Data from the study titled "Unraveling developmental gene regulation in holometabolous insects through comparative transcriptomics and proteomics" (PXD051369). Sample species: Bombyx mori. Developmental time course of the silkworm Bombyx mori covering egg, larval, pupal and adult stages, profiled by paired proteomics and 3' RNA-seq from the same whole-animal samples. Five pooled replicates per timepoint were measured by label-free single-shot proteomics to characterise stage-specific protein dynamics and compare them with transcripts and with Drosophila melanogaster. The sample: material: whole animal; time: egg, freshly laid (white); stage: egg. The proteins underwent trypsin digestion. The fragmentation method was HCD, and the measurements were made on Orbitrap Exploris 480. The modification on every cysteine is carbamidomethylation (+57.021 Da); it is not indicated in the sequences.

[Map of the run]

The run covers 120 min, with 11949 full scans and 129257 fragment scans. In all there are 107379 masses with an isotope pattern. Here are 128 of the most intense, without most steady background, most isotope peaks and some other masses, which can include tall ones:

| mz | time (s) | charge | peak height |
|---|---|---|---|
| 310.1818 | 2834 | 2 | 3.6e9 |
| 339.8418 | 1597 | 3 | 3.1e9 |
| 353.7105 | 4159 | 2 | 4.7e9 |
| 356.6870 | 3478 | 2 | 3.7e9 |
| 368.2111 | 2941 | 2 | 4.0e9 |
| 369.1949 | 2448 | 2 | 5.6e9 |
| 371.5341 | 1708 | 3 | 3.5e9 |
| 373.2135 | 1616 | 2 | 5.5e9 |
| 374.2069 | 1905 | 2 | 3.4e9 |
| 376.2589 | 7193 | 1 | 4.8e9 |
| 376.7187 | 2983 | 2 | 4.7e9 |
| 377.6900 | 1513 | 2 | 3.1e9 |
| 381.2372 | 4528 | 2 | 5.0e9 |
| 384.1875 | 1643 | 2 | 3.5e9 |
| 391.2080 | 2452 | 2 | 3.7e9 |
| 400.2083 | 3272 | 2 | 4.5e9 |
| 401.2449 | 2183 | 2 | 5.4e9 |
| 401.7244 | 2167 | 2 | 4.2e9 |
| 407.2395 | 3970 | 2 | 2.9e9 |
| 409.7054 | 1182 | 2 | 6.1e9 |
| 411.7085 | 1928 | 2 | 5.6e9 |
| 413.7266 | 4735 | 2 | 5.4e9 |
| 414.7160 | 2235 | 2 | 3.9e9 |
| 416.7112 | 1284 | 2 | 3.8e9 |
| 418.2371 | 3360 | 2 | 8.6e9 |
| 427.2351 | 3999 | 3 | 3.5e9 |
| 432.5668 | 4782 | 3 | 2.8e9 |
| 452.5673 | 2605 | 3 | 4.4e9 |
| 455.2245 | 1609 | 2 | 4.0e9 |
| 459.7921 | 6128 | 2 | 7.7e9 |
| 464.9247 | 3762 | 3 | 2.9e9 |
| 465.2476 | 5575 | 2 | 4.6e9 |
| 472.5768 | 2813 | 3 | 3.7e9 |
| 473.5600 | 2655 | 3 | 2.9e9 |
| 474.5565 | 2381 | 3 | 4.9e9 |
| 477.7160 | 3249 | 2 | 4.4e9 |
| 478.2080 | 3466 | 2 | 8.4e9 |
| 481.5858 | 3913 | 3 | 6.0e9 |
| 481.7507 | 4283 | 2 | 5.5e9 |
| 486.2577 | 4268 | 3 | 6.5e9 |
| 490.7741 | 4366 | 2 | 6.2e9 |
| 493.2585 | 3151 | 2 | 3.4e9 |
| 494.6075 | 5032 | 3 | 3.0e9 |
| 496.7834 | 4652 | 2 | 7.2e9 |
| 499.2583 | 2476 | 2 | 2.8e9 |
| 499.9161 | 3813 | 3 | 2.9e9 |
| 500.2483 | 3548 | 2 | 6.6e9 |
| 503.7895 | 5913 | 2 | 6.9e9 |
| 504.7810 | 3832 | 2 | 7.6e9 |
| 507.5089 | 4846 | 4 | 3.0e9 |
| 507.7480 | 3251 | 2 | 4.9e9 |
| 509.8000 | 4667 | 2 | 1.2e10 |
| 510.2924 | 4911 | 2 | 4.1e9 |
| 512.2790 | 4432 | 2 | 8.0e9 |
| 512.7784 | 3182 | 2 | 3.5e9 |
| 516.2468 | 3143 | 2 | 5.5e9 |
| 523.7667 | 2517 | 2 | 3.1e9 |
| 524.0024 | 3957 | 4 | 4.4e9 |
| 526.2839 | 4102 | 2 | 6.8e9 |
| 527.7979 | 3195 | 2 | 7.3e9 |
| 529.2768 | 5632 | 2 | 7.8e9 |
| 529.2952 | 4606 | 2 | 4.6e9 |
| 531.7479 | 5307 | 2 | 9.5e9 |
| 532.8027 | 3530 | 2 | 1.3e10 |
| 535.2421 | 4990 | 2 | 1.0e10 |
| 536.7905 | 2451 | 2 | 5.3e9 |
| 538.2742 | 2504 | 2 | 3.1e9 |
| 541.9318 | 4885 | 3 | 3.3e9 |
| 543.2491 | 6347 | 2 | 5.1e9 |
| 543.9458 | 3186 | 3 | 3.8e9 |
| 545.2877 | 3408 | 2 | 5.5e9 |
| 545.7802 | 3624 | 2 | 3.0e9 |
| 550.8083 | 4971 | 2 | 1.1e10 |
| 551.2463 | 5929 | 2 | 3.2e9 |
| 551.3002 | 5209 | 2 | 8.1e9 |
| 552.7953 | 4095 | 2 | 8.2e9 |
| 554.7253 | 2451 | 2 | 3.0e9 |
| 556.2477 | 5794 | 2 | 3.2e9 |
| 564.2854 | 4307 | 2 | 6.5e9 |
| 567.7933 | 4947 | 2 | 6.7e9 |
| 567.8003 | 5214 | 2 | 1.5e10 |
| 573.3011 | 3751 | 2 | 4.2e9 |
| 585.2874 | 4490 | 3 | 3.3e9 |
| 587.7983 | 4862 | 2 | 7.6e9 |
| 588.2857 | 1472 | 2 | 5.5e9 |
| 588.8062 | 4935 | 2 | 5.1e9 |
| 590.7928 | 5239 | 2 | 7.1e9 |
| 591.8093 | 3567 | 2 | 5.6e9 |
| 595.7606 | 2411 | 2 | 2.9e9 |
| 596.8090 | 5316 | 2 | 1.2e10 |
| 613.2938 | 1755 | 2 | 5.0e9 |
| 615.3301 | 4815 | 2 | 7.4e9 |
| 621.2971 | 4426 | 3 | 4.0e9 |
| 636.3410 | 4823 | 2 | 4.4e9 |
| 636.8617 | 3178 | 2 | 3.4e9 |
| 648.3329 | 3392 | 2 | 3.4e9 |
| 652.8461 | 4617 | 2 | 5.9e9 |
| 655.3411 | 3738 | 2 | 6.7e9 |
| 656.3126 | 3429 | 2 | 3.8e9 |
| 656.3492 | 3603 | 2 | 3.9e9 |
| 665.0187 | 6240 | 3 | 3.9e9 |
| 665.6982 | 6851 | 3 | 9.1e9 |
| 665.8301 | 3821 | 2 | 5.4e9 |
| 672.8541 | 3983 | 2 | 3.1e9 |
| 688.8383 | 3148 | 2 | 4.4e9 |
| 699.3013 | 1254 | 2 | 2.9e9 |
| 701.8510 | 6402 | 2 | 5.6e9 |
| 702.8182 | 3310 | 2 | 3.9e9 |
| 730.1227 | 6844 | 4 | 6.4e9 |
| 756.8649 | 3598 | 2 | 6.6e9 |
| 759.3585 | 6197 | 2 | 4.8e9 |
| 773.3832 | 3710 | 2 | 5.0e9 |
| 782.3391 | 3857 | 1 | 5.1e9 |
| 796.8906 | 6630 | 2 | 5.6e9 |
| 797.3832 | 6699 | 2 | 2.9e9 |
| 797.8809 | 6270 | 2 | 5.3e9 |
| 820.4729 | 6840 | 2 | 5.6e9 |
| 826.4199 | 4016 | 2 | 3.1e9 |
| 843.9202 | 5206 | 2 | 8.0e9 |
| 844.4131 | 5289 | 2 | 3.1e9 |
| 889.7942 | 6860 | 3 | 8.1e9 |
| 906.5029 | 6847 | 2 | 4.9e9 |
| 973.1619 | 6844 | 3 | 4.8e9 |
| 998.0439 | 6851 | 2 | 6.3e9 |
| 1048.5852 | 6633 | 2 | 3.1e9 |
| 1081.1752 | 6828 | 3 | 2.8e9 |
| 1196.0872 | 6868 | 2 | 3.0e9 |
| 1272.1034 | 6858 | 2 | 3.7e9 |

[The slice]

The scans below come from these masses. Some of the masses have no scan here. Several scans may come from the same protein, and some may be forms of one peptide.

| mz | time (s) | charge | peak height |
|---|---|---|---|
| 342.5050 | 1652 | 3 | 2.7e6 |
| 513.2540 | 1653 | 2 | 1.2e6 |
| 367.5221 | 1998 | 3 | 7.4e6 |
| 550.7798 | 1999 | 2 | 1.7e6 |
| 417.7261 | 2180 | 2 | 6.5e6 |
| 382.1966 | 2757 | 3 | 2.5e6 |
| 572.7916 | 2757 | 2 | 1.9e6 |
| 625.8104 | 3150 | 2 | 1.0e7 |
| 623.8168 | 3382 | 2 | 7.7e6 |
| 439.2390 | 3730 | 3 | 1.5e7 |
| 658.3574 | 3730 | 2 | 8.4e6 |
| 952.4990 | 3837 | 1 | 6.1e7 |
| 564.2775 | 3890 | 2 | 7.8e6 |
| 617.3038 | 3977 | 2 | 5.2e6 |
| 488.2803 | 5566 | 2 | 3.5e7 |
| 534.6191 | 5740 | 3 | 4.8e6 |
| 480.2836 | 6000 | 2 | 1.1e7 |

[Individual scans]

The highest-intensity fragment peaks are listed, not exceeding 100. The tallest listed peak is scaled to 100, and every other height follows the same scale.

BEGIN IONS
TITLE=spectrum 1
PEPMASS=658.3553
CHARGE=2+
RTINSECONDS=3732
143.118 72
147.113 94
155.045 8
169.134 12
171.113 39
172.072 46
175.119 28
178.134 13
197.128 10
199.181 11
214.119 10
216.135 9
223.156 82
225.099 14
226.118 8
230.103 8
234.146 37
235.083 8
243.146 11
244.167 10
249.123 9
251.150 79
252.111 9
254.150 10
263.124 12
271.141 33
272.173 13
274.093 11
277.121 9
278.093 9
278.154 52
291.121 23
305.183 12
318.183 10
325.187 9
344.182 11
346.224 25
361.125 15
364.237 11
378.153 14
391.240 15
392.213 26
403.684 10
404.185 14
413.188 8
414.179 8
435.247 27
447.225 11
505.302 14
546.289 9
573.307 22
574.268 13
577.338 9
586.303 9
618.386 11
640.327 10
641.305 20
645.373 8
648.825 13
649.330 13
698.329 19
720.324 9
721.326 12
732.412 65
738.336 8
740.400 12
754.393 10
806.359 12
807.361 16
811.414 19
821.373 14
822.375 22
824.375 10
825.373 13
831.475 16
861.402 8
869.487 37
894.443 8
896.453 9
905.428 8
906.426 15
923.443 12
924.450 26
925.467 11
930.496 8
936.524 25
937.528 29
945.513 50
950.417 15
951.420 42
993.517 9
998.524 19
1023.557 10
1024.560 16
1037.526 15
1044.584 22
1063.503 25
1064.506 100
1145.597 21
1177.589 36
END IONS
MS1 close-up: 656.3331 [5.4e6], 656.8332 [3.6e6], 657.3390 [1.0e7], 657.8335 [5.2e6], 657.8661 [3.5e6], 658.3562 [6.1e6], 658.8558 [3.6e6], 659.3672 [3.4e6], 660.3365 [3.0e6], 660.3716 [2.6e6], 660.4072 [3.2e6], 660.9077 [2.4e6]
Ranking: {"AVFEHNLLSASK": "99%"}
Protein: COP9 signalosome complex subunit 4 (A0A8R2R4I3)
Assigned peaks: {"143.118": "a2+", "147.113": "y1+", "171.113": "b2+", "216.135": "y2-H2O+", "234.146": "y2+", "305.183": "y3+", "318.183": "b3+", "392.213": "y4+", "414.179": "internal FEH", "435.247": "y8++", "447.225": "b4+", "505.302": "y5+", "573.307": "y10++", "618.386": "y6+", "698.329": "b6+", "811.414": "b7+", "869.487": "y8+", "993.517": "b9-H2O+", "998.524": "y9+", "1145.597": "y10+"}

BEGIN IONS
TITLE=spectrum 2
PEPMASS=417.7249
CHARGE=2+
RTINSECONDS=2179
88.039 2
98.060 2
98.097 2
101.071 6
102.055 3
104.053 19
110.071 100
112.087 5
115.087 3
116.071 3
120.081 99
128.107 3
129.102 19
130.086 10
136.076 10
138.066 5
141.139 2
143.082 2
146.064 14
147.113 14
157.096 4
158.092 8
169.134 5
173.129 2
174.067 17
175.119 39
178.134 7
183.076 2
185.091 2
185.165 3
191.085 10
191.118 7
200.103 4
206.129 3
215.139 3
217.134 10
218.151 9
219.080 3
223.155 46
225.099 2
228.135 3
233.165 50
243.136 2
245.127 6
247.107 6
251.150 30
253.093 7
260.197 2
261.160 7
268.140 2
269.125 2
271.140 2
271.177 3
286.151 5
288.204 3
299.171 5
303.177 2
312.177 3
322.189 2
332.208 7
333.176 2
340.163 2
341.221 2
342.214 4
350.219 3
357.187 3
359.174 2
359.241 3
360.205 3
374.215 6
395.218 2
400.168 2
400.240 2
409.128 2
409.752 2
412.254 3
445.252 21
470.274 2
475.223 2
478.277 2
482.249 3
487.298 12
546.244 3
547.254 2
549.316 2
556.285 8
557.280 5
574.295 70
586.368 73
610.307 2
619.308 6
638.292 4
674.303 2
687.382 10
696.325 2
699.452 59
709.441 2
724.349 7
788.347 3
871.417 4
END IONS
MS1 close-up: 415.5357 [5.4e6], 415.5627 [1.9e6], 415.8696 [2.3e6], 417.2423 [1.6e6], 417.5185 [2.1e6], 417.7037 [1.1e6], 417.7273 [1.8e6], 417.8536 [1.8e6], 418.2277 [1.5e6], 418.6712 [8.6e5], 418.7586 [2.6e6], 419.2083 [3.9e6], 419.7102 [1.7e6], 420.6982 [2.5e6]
Ranking: {"FIEAAQR": "90%"}
Protein: COP9 signalosome complex subunit 4 (A0A8R2R4I3)
Assigned peaks: {"101.071": "imm Q", "102.055": "imm E", "112.087": "imm R-NH3", "120.081": "imm F", "158.092": "y1-NH3+", "175.119": "y1+", "233.165": "a2+", "261.160": "b2+", "271.140": "internal AAQ", "286.151": "y2-NH3+", "303.177": "y2+", "357.187": "y3-NH3+", "374.215": "y3+", "445.252": "y4+", "556.285": "y5-H2O+", "574.295": "y5+", "687.382": "y6+"}

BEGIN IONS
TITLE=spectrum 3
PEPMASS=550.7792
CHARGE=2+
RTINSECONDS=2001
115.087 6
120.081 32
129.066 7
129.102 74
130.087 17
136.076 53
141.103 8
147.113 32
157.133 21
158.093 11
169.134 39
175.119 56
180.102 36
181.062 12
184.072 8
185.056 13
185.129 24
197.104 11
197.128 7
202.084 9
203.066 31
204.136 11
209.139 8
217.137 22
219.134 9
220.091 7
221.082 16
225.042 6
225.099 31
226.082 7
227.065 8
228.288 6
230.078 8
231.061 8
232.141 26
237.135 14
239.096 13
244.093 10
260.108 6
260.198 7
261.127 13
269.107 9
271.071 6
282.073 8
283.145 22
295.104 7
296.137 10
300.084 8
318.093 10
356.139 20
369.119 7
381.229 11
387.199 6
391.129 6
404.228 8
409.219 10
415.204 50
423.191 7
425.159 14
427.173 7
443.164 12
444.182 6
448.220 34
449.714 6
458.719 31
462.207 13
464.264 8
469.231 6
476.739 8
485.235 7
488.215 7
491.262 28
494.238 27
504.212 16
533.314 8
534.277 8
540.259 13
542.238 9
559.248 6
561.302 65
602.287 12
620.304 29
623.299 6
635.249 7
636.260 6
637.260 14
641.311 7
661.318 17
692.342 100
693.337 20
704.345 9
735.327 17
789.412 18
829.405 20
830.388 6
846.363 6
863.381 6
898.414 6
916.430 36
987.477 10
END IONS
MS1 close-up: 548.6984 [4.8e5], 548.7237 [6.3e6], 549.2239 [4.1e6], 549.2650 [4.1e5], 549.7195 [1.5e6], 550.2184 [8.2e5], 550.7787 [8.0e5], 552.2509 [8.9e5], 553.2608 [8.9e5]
Ranking: {"IASHMISEGR": "99%"}
Protein: COP9 signalosome complex subunit 4 (A0A8R2R4I3)
Assigned peaks: {"157.133": "a2+", "158.093": "y1-NH3+", "175.119": "y1+", "185.129": "b2+", "232.141": "y2+", "296.137": "internal ASH", "356.139": "internal SHM", "381.229": "a4+", "409.219": "b4+", "415.204": "y7++", "448.220": "y4+", "449.714": "y8-H2O++", "458.719": "y8++", "485.235": "y9-H2O++", "494.238": "y9++", "540.259": "b5+", "561.302": "y5+", "692.342": "y6+", "829.405": "y7+", "898.414": "y8-H2O+", "916.430": "y8+", "987.477": "y9+"}

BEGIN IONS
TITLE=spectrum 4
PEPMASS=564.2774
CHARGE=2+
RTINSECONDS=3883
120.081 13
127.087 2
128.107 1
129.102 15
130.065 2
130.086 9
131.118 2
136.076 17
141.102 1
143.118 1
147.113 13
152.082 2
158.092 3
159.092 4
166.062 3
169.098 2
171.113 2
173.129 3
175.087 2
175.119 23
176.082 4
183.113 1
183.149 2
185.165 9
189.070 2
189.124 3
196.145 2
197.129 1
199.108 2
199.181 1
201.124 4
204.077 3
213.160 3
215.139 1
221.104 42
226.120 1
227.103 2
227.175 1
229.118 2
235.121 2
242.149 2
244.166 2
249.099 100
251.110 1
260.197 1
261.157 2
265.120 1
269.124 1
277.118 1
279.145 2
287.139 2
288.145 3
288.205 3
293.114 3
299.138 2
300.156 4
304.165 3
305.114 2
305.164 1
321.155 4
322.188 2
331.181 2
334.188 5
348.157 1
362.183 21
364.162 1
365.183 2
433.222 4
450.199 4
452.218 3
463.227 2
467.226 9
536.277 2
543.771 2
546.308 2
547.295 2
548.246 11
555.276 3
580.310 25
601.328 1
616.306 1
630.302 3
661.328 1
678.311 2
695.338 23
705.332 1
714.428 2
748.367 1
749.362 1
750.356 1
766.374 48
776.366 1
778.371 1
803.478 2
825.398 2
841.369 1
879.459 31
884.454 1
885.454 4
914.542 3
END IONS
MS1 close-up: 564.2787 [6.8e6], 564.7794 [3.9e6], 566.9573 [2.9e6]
Ranking: {"(-17.03)-QHLADIYER": "99%"}
Protein: COP9 signalosome complex subunit 4 (A0A8R2R4I3)
Assigned peaks: {"136.076": "imm Y", "158.092": "y1-NH3+", "175.119": "y1+", "201.124": "internal DI-CO", "221.104": "a2+", "229.118": "internal DI", "249.099": "b2+", "265.120": "internal YE-CO", "287.139": "y2-NH3+", "293.114": "internal YE", "300.156": "internal LAD", "304.165": "y2+", "322.188": "internal HLA", "334.188": "a3+", "362.183": "b3+", "433.222": "b4+", "450.199": "y3-NH3+", "467.226": "y3+", "548.246": "b5+", "555.276": "parent-H2O++", "580.310": "y4+", "661.328": "b6+", "678.311": "y5-NH3+", "695.338": "y5+", "748.367": "y6-H2O+", "766.374": "y6+", "879.459": "y7+"}

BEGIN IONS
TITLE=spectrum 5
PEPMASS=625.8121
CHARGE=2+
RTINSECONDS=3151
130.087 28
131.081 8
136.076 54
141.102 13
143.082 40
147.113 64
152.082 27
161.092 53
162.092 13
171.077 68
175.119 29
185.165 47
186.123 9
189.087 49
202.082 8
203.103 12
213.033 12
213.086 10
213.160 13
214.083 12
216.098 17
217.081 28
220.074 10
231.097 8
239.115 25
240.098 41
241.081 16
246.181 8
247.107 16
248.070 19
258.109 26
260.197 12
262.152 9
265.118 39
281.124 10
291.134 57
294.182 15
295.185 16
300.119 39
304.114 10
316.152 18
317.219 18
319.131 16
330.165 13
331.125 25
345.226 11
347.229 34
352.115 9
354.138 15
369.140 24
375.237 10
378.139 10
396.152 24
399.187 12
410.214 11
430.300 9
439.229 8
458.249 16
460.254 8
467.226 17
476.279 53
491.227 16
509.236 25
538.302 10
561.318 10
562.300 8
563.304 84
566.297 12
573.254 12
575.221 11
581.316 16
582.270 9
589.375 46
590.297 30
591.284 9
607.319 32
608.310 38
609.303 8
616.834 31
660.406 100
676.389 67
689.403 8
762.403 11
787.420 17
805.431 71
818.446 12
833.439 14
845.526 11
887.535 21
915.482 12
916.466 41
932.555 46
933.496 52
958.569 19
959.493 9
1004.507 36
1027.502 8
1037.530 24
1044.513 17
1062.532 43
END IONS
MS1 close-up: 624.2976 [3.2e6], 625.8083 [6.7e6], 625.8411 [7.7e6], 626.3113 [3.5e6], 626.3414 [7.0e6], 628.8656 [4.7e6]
Ranking: {"STEQELSESLK": "99%"}
Protein: COP9 signalosome complex subunit 4 (A0A8R2R4I3)
Assigned peaks: {"130.087": "y1-NH3+", "147.113": "y1+", "161.092": "a2+", "171.077": "b2-H2O+", "189.087": "b2+", "260.197": "y2+", "300.119": "b3-H2O+", "304.114": "internal SES", "330.165": "internal ELS", "347.229": "y3+", "563.304": "y5+", "676.389": "y6+", "787.420": "y7-H2O+", "805.431": "y7+", "915.482": "y8-H2O+", "916.466": "y8-NH3+", "933.496": "y8+", "1044.513": "y9-H2O+", "1062.532": "y9+"}
Another precursor seems to contribute: SCGEECVIAVK (2+, m/z 626.29): y2+ 246.181, b2+ 248.070, y3+ 317.219, y4+ 430.300, y6+ 689.403, y7+ 818.446, y9+ 1004.507

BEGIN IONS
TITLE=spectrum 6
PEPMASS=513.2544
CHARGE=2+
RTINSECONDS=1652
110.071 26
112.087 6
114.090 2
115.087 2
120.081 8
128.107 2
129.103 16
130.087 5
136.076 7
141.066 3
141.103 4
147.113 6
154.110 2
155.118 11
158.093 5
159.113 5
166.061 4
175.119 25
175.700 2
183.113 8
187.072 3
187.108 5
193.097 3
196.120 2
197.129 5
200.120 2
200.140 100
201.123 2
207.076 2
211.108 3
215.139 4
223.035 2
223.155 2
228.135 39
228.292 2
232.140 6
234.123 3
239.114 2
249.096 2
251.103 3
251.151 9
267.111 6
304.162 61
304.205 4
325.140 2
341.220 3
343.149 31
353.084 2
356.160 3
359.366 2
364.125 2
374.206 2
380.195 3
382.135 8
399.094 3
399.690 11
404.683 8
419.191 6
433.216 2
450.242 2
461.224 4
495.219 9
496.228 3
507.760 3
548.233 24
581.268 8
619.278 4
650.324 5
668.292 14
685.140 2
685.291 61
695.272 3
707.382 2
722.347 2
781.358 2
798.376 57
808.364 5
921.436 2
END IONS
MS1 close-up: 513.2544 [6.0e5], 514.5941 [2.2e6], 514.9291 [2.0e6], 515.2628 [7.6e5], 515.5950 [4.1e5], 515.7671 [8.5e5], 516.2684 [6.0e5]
Ranking: {"NIIHEDER": "99%"}
Protein: COP9 signalosome complex subunit 4 (A0A8R2R4I3)
Assigned peaks: {"110.071": "imm H", "112.087": "imm R-NH3", "158.093": "y1-NH3+", "175.119": "y1+", "200.140": "a2+", "211.108": "b2-NH3+", "223.155": "internal IH-CO", "228.135": "b2+", "239.114": "internal HE-CO", "249.096": "internal HE-H2O", "251.151": "internal IH", "267.111": "internal HE", "304.162": "y2+", "341.220": "b3+", "343.149": "y5++", "364.125": "internal HED-H2O", "380.195": "internal IHE", "382.135": "internal HED", "399.690": "y6++", "419.191": "y3+", "495.219": "internal IHED", "548.233": "y4+", "685.291": "y5+", "722.347": "b6+", "798.376": "y6+"}

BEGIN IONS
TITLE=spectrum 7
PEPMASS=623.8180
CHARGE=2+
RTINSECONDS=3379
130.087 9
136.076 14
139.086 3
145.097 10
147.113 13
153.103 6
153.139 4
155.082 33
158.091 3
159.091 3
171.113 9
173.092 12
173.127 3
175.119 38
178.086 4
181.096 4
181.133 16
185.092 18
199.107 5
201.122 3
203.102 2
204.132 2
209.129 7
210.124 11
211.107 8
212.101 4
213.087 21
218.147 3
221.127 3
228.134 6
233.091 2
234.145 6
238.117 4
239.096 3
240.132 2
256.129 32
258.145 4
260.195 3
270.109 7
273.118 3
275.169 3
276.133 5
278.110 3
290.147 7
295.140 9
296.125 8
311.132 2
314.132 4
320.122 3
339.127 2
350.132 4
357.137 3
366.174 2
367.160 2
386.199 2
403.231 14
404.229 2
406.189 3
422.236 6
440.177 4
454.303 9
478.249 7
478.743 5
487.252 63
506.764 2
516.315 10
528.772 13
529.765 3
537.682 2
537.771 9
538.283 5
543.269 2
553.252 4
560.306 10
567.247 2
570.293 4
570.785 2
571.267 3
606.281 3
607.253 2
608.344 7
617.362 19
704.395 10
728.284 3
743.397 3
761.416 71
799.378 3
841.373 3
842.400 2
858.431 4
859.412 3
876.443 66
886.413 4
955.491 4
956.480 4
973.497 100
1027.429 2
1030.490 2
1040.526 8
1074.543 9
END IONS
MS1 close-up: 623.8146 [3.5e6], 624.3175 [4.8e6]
Ranking: {"ATTPDGSTILDR": "99%"}
Protein: COP9 signalosome complex subunit 4 (A0A8R2R4I3)
Assigned peaks: {"145.097": "a2+", "155.082": "b2-H2O+", "158.091": "y1-NH3+", "171.113": "internal TP-CO", "173.092": "b2+", "175.119": "y1+", "181.096": "internal TP-H2O", "185.092": "internal PD-CO", "199.107": "internal TP", "203.102": "internal TT", "213.087": "internal PD", "256.129": "b3-H2O+", "270.109": "internal PDG", "273.118": "y2-NH3+", "290.147": "y2+", "403.231": "y3+", "478.249": "y9-H2O++", "478.743": "y9-NH3++", "487.252": "y9++", "516.315": "y4+", "528.772": "y10-H2O++", "537.771": "y10++", "617.362": "y5+", "704.395": "y6+", "761.416": "y7+", "858.431": "y8-H2O+", "859.412": "y8-NH3+", "876.443": "y8+", "955.491": "y9-H2O+", "973.497": "y9+", "1074.543": "y10+"}

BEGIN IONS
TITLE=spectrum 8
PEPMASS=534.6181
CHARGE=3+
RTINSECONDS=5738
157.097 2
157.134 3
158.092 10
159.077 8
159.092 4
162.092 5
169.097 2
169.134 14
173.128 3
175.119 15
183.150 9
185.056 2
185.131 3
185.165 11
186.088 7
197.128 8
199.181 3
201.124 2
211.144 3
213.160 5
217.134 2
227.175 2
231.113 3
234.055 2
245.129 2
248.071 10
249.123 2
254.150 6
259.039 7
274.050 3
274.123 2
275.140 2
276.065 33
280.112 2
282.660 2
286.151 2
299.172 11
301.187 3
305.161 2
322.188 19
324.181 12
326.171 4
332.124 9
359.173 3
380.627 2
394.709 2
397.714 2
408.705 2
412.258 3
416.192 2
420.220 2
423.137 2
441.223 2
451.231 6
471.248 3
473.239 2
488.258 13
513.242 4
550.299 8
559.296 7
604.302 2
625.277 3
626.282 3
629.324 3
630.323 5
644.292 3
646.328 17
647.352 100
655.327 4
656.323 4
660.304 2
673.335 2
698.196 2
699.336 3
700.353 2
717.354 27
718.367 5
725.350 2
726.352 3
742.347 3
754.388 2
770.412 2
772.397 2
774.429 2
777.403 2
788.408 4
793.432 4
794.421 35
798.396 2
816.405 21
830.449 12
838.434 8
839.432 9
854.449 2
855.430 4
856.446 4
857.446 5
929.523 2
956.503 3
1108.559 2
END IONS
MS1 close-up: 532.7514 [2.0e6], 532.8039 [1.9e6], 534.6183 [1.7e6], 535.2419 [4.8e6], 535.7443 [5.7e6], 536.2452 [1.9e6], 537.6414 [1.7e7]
Ranking: {"NALICTVLASAGQQR": "99%"}
Protein: COP9 signalosome complex subunit 4 (A0A8R2R4I3)
Assigned peaks: {"158.092": "a2+", "175.119": "y1+", "186.088": "b2+", "286.151": "y2-NH3+", "299.172": "b3+", "412.258": "b4+", "488.258": "y4+", "559.296": "y5+", "646.328": "y6+", "655.327": "b6-H2O+", "673.335": "b6+", "754.388": "b7-H2O+", "772.397": "b7+", "830.449": "y8+", "929.523": "y9+"}
Another precursor seems to contribute: DCFPVEFR (2+, m/z 535.24): b2+ 276.065, y2+ 322.188, b3+ 423.137, y3+ 451.231, y4+ 550.299, y5+ 647.352, y6+ 794.421

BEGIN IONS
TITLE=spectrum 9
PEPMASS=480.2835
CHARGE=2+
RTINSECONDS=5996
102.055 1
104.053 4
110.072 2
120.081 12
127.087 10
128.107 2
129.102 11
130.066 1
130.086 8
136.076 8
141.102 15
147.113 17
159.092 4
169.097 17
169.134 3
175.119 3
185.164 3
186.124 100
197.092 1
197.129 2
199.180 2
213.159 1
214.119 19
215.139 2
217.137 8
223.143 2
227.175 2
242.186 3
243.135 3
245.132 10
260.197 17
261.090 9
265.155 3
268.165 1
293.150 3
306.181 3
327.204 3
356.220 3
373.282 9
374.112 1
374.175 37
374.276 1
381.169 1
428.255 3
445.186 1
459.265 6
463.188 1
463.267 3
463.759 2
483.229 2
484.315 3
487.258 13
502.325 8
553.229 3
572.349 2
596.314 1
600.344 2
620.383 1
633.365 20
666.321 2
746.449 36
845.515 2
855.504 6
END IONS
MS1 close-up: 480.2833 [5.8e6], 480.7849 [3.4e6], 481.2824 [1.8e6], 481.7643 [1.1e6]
Ranking: {"NVLMEILK": "99%"}
Protein: COP9 signalosome complex subunit 4 (A0A8R2R4I3)
Assigned peaks: {"102.055": "imm E", "104.053": "imm M", "129.102": "y1-H2O+", "130.086": "y1-NH3+", "147.113": "y1+", "185.164": "internal VL-CO", "186.124": "a2+", "197.092": "b2-NH3+", "199.180": "internal IL-CO", "213.159": "internal VL", "214.119": "b2+", "215.139": "internal EI-CO", "217.137": "internal LM-CO", "227.175": "internal IL", "242.186": "y2-H2O+", "243.135": "internal EI", "245.132": "internal LM", "260.197": "y2+", "261.090": "internal ME", "327.204": "b3+", "356.220": "internal EIL", "373.282": "y3+", "374.175": "internal LME", "484.315": "y4-H2O+", "487.258": "internal LMEI", "502.325": "y4+", "633.365": "y5+", "746.449": "y6+", "845.515": "y7+"}

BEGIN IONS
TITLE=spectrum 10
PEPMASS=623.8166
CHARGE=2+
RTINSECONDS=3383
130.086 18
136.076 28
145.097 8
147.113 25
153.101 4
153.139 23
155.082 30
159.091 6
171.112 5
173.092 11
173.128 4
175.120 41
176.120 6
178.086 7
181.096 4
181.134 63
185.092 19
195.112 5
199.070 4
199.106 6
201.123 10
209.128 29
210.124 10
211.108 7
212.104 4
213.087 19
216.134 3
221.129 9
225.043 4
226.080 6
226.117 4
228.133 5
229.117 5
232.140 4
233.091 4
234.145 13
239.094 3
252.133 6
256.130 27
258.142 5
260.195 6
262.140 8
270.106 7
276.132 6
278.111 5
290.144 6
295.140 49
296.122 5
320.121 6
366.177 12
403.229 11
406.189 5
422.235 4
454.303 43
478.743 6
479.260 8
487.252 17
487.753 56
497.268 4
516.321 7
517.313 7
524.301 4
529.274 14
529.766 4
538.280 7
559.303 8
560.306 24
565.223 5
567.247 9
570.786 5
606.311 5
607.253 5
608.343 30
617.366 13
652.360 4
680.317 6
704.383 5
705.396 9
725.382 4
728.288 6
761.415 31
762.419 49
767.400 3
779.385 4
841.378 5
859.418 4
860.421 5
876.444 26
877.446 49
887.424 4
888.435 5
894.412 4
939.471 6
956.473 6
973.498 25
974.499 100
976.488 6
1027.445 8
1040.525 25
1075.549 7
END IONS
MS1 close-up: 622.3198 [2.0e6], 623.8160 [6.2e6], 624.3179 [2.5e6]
The same precursor as scan 7 and at about the same time. Recurring here: scan 7's y3+, y4+, y5+, y6+, y7+, y8+, y9+ and y9++.
Ranking: {"ATTPDGSTILDR": "99%"}
Protein: COP9 signalosome complex subunit 4 (A0A8R2R4I3)
Assigned peaks: {"145.097": "a2+", "155.082": "b2-H2O+", "173.092": "b2+", "175.120": "y1+", "256.130": "b3-H2O+", "290.144": "y2+", "403.229": "y3+", "478.743": "y9-NH3++", "487.252": "y9++", "516.321": "y4+", "617.366": "y5+", "704.383": "y6+", "761.415": "y7+", "859.418": "y8-NH3+", "876.444": "y8+", "939.471": "b10-H2O+", "956.473": "y9-NH3+", "973.498": "y9+"}

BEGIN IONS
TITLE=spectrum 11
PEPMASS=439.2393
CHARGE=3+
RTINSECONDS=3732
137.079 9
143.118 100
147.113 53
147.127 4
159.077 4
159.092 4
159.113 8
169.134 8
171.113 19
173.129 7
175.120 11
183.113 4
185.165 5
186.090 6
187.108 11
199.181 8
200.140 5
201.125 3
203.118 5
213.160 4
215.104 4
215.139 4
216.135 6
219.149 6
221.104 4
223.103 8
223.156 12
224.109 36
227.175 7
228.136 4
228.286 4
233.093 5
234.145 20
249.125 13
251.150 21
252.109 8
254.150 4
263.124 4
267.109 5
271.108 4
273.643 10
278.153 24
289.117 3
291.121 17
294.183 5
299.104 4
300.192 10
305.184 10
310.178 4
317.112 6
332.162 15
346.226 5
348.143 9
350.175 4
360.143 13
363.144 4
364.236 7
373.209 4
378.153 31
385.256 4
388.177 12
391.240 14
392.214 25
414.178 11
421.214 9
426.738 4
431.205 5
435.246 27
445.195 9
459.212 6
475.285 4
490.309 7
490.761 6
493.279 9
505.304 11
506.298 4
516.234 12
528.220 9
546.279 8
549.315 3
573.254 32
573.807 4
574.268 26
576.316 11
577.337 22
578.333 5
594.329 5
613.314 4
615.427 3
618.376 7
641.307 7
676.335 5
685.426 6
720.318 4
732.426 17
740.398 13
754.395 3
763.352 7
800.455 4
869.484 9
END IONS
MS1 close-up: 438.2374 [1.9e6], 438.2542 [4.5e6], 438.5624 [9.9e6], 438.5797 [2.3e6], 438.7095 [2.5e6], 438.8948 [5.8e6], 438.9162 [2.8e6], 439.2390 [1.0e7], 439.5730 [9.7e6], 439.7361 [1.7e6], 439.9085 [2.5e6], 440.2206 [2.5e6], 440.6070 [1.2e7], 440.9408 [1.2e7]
The same neutral mass as scan 1, at another charge and at about the same time. Recurring here: that scan's b2+, y1+, y2+, y3+, y4+, y5+, y8+ and y8++.
Ranking: {"AVFEHNLLSASK": "99%"}
Protein: COP9 signalosome complex subunit 4 (A0A8R2R4I3)
Assigned peaks: {"143.118": "a2+", "147.113": "y1+", "171.113": "b2+", "216.135": "y2-H2O+", "234.145": "y2+", "305.184": "y3+", "392.214": "y4+", "414.178": "internal FEH", "435.246": "y8++", "490.761": "y9-H2O++", "505.304": "y5+", "528.220": "internal FEHN", "732.426": "y7+", "869.484": "y8+"}

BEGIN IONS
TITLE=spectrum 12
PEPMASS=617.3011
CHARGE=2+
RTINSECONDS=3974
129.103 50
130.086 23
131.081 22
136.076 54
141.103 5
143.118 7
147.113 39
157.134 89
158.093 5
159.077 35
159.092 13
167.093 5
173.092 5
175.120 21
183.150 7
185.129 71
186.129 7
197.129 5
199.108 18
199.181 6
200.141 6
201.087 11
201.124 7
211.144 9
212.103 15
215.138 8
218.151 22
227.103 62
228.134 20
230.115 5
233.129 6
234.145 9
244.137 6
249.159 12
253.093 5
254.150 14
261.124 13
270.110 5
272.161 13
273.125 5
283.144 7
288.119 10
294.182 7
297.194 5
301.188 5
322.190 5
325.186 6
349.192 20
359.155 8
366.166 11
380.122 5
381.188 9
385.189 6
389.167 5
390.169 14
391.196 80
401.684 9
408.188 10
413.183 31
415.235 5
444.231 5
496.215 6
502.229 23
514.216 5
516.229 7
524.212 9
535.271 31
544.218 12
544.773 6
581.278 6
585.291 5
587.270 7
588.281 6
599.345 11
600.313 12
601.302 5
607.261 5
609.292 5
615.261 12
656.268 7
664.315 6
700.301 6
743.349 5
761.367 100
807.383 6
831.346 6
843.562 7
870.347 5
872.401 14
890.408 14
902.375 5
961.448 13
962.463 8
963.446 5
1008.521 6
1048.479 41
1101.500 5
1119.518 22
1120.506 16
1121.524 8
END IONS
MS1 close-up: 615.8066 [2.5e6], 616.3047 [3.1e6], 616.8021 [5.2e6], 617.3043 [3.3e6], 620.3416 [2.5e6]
Ranking: {"IASAEPEWMAK at M+1": "90%"}
Protein: COP9 signalosome complex subunit 4 (A0A8R2R4I3)
Assigned peaks: {"129.103": "y1-H2O+", "130.086": "y1-NH3+", "147.113": "y1+", "157.134": "a2+", "159.092": "imm W", "185.129": "b2+", "200.141": "y2-H2O+", "201.124": "y2-NH3+", "212.103": "internal ASA-H2O", "218.151": "y2+", "230.115": "internal ASA", "254.150": "b3-H2O+", "270.110": "internal SAE-H2O", "272.161": "b3+", "288.119": "internal SAE", "325.186": "b4-H2O+", "349.192": "y3+", "359.155": "internal ASAE", "381.188": "y6++", "389.167": "internal WMA", "413.183": "internal PEW", "516.229": "y9-NH3++", "535.271": "y4+", "615.261": "internal PEWMA", "664.315": "y5+", "761.367": "y6+", "872.401": "y7-H2O+", "890.408": "y7+", "961.448": "y8+", "1048.479": "y9+", "1101.500": "y10-H2O+", "1119.518": "y10+"}

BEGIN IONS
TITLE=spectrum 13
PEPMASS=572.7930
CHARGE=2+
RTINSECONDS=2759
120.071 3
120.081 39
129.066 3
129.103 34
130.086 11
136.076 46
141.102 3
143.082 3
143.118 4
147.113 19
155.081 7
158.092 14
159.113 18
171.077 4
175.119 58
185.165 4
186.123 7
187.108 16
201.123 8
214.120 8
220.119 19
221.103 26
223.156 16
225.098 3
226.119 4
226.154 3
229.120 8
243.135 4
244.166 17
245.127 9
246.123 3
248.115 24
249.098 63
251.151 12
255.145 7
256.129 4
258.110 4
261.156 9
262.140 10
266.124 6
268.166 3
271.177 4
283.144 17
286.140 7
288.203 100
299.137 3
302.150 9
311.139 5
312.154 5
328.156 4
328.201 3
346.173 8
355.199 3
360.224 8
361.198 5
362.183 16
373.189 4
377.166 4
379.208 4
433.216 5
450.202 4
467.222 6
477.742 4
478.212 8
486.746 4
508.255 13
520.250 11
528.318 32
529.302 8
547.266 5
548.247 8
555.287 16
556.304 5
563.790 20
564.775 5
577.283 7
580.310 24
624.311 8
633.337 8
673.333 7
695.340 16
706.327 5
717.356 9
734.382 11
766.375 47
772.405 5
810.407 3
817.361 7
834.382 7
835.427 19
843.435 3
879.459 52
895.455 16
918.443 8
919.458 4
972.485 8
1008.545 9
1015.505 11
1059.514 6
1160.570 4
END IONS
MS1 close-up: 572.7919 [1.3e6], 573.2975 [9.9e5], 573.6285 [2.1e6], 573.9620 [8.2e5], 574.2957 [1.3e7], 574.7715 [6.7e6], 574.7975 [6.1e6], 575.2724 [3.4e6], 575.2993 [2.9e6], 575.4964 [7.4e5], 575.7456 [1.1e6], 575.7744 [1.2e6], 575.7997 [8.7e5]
Relative to scan 4, this peptide measures about 17.03 Da heavier. Recurring here: scan 4's y1+, y3+, y4+, y5+, y6+ and y7+. Shifted by that mass: that scan's b2+ to 266.124, b3+ to 379.208.
Ranking: {"QHLADIYER": "99%"}
Protein: COP9 signalosome complex subunit 4 (A0A8R2R4I3)
Assigned peaks: {"136.076": "imm Y", "158.092": "y1-NH3+", "175.119": "y1+", "248.115": "b2-H2O+", "249.098": "b2-NH3+", "266.124": "b2+", "283.144": "b5++", "361.198": "b3-H2O+", "362.183": "b3-NH3+", "379.208": "b3+", "433.216": "b4-NH3+", "450.202": "y3-NH3+", "467.222": "y3+", "547.266": "b5-H2O+", "548.247": "b5-NH3+", "563.790": "parent-H2O++", "580.310": "y4+", "695.340": "y5+", "766.375": "y6+", "879.459": "y7+"}

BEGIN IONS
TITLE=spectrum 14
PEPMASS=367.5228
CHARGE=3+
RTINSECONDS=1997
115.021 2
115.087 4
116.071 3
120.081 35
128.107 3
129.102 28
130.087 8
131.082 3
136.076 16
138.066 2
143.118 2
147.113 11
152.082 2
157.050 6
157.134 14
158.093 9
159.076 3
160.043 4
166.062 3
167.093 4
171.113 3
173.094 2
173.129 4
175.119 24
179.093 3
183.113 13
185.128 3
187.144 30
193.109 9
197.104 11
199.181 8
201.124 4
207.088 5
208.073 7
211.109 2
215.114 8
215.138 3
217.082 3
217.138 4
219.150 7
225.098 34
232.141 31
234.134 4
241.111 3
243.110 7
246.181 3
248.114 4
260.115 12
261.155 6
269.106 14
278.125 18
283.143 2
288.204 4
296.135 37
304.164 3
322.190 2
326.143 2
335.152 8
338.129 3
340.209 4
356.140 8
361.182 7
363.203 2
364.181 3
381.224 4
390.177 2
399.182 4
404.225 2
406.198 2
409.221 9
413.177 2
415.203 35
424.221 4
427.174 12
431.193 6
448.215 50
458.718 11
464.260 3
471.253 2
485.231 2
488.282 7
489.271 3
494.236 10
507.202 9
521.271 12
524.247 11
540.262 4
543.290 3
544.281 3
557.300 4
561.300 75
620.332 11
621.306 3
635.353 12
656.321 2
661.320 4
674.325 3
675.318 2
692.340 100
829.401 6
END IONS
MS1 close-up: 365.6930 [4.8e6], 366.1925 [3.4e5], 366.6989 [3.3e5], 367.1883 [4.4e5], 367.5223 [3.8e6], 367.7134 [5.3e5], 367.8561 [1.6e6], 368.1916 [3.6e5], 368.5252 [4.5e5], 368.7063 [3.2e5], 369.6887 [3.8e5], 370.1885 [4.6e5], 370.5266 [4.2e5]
Same neutral mass as scan 3, at another charge and at about the same time. Shared peaks include scan 3's y2+, y4+, y5+, y6+, y7+, y7++, y8++ and y9++.
Ranking: {"IASHMISEGR": "99%"}
Protein: COP9 signalosome complex subunit 4 (A0A8R2R4I3)
Assigned peaks: {"131.082": "internal AS-CO", "157.134": "a2+", "158.093": "y1-NH3+", "159.076": "internal AS", "173.129": "internal IS-CO", "175.119": "y1+", "183.113": "internal IS-H2O", "185.128": "b2+", "197.104": "internal SH-CO", "201.124": "internal IS", "207.088": "internal SH-H2O", "215.114": "y2-NH3+", "217.082": "internal SE", "225.098": "internal SH", "232.141": "y2+", "241.111": "internal HM-CO", "269.106": "internal HM", "278.125": "internal ASH-H2O", "296.135": "internal ASH", "338.129": "internal SHM-H2O", "356.140": "internal SHM", "361.182": "y3+", "381.224": "a4+", "406.198": "y7-H2O++", "409.221": "b4+", "415.203": "y7++", "427.174": "internal ASHM", "431.193": "y4-NH3+", "448.215": "y4+", "458.718": "y8++", "485.231": "y9-H2O++", "494.236": "y9++", "540.262": "b5+", "543.290": "y5-H2O+", "561.300": "y5+", "674.325": "y6-H2O+", "675.318": "y6-NH3+", "692.340": "y6+", "829.401": "y7+"}

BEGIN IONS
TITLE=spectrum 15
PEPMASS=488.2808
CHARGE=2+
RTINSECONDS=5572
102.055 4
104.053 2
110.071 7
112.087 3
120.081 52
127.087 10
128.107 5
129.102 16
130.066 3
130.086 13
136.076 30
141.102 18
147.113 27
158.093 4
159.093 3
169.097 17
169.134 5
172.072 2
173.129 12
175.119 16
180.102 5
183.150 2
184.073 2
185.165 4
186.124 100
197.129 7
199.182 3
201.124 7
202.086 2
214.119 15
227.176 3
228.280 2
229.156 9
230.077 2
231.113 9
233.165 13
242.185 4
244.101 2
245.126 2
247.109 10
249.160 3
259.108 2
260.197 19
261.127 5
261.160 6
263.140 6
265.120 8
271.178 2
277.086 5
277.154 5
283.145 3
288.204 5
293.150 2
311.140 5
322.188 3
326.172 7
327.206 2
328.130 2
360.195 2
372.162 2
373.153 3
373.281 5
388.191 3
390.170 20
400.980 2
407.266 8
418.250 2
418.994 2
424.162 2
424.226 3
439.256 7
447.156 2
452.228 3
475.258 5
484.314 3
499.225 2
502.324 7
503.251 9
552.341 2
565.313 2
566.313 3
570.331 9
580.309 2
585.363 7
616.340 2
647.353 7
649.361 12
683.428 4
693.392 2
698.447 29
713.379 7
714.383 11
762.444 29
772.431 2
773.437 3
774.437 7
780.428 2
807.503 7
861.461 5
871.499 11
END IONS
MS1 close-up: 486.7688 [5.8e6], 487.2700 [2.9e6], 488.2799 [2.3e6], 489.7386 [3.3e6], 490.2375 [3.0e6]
Compared with scan 9, this peptide measures about 15.99 Da heavier. The peaks in common include scan 9's b2+, b3+, y1+, y2+, y3+ and y4+. Shifted by that mass: scan 9's y5+ to 649.361, y6+ to 762.444.
Ranking: {"NVLM(+15.99)EILK": "99%"}
Protein: COP9 signalosome complex subunit 4 (A0A8R2R4I3)
Assigned peaks: {"102.055": "imm E", "104.053": "imm M", "129.102": "y1-H2O+", "130.086": "y1-NH3+", "147.113": "y1+", "186.124": "a2+", "214.119": "b2+", "242.185": "y2-H2O+", "260.197": "y2+", "327.206": "b3+", "360.195": "internal VLM(+15.99)", "372.162": "internal LM(+15.99)E-H2O", "373.281": "y3+", "390.170": "internal LM(+15.99)E", "484.314": "y4-H2O+", "502.324": "y4+", "503.251": "internal LM(+15.99)EI", "585.363": "y5-CH4SO+", "649.361": "y5+", "698.447": "y6-CH4SO+", "762.444": "y6+"}

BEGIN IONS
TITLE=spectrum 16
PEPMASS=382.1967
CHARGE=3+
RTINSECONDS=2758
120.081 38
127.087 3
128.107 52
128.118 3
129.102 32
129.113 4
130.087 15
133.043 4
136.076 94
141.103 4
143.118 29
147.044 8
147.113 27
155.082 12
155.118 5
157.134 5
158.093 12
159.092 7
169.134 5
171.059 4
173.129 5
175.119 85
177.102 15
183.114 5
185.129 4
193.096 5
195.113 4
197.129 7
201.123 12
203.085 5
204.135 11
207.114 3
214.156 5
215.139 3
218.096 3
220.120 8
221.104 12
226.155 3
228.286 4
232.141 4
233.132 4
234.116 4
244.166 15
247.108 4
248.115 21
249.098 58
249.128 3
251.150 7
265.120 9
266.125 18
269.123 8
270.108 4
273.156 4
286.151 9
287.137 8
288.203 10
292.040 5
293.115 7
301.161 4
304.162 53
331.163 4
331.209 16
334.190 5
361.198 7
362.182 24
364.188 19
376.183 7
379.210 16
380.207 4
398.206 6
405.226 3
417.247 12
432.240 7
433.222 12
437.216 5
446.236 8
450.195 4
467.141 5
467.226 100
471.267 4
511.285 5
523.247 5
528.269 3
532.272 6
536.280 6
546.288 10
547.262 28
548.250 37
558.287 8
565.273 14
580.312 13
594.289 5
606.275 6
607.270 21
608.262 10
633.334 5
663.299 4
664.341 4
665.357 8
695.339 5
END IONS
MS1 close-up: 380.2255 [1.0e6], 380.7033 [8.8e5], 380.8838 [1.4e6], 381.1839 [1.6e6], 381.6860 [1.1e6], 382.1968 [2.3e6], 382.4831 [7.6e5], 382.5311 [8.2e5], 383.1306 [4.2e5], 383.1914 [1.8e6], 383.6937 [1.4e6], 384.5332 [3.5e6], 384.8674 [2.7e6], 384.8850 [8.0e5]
Same neutral mass as scan 13, at another charge and at about the same time. The peaks in common include scan 13's b2+, b3+, y1+, y3+, y4+ and y5+.
Ranking: {"QHLADIYER": "99%"}
Protein: COP9 signalosome complex subunit 4 (A0A8R2R4I3)
Assigned peaks: {"129.113": "imm R", "136.076": "imm Y", "157.134": "internal LA-CO", "158.093": "y1-NH3+", "175.119": "y1+", "185.129": "internal LA", "234.116": "y3++", "248.115": "b2-H2O+", "249.098": "b2-NH3+", "251.150": "internal HL", "265.120": "internal YE-CO", "266.125": "b2+", "286.151": "y2-H2O+", "287.137": "y2-NH3+", "293.115": "internal YE", "304.162": "y2+", "361.198": "b3-H2O+", "362.182": "b3-NH3+", "379.210": "b3+", "432.240": "b4-H2O+", "433.222": "b4-NH3+", "437.216": "internal HLAD", "450.195": "y3-NH3+", "467.226": "y3+", "547.262": "b5-H2O+", "548.250": "b5-NH3+", "565.273": "b5+", "580.312": "y4+", "695.339": "y5+"}

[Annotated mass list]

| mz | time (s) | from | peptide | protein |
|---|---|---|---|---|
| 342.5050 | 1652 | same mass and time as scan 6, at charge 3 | NIIHEDER | COP9 signalosome complex subunit 4 (A0A8R2R4I3) |
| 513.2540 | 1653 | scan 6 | NIIHEDER | COP9 signalosome complex subunit 4 (A0A8R2R4I3) |
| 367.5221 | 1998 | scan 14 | IASHMISEGR | COP9 signalosome complex subunit 4 (A0A8R2R4I3) |
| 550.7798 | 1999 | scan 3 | IASHMISEGR | COP9 signalosome complex subunit 4 (A0A8R2R4I3) |
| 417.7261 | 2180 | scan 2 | FIEAAQR | COP9 signalosome complex subunit 4 (A0A8R2R4I3) |
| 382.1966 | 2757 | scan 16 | QHLADIYER | COP9 signalosome complex subunit 4 (A0A8R2R4I3) |
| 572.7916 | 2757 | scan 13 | QHLADIYER | COP9 signalosome complex subunit 4 (A0A8R2R4I3) |
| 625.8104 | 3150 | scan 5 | STEQELSESLK | COP9 signalosome complex subunit 4 (A0A8R2R4I3) |
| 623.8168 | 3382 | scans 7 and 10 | ATTPDGSTILDR | COP9 signalosome complex subunit 4 (A0A8R2R4I3) |
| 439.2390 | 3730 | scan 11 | AVFEHNLLSASK | COP9 signalosome complex subunit 4 (A0A8R2R4I3) |
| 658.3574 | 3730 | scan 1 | AVFEHNLLSASK | COP9 signalosome complex subunit 4 (A0A8R2R4I3) |
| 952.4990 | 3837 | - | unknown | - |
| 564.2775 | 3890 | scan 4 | (-17.03)-QHLADIYER | COP9 signalosome complex subunit 4 (A0A8R2R4I3) |
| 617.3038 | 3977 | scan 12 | IASAEPEWMAK at M+1 | COP9 signalosome complex subunit 4 (A0A8R2R4I3) |
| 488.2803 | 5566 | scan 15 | NVLM(+15.99)EILK | COP9 signalosome complex subunit 4 (A0A8R2R4I3) |
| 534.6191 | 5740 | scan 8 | NALICTVLASAGQQR | COP9 signalosome complex subunit 4 (A0A8R2R4I3) |
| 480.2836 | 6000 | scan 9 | NVLMEILK | COP9 signalosome complex subunit 4 (A0A8R2R4I3) |

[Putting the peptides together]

- Scans 1, 2, 3, 4, 5, 6, 7, 8, 9, 10, 11, 12, 13, 14, 15 and 16: 10 peptides of COP9 signalosome complex subunit 4 (A0A8R2R4I3). These scans cover residues 31-49, 111-119, 204-210, 218-225, 231-245, 294-317, 341-350 and 391-401 of its 409 residues.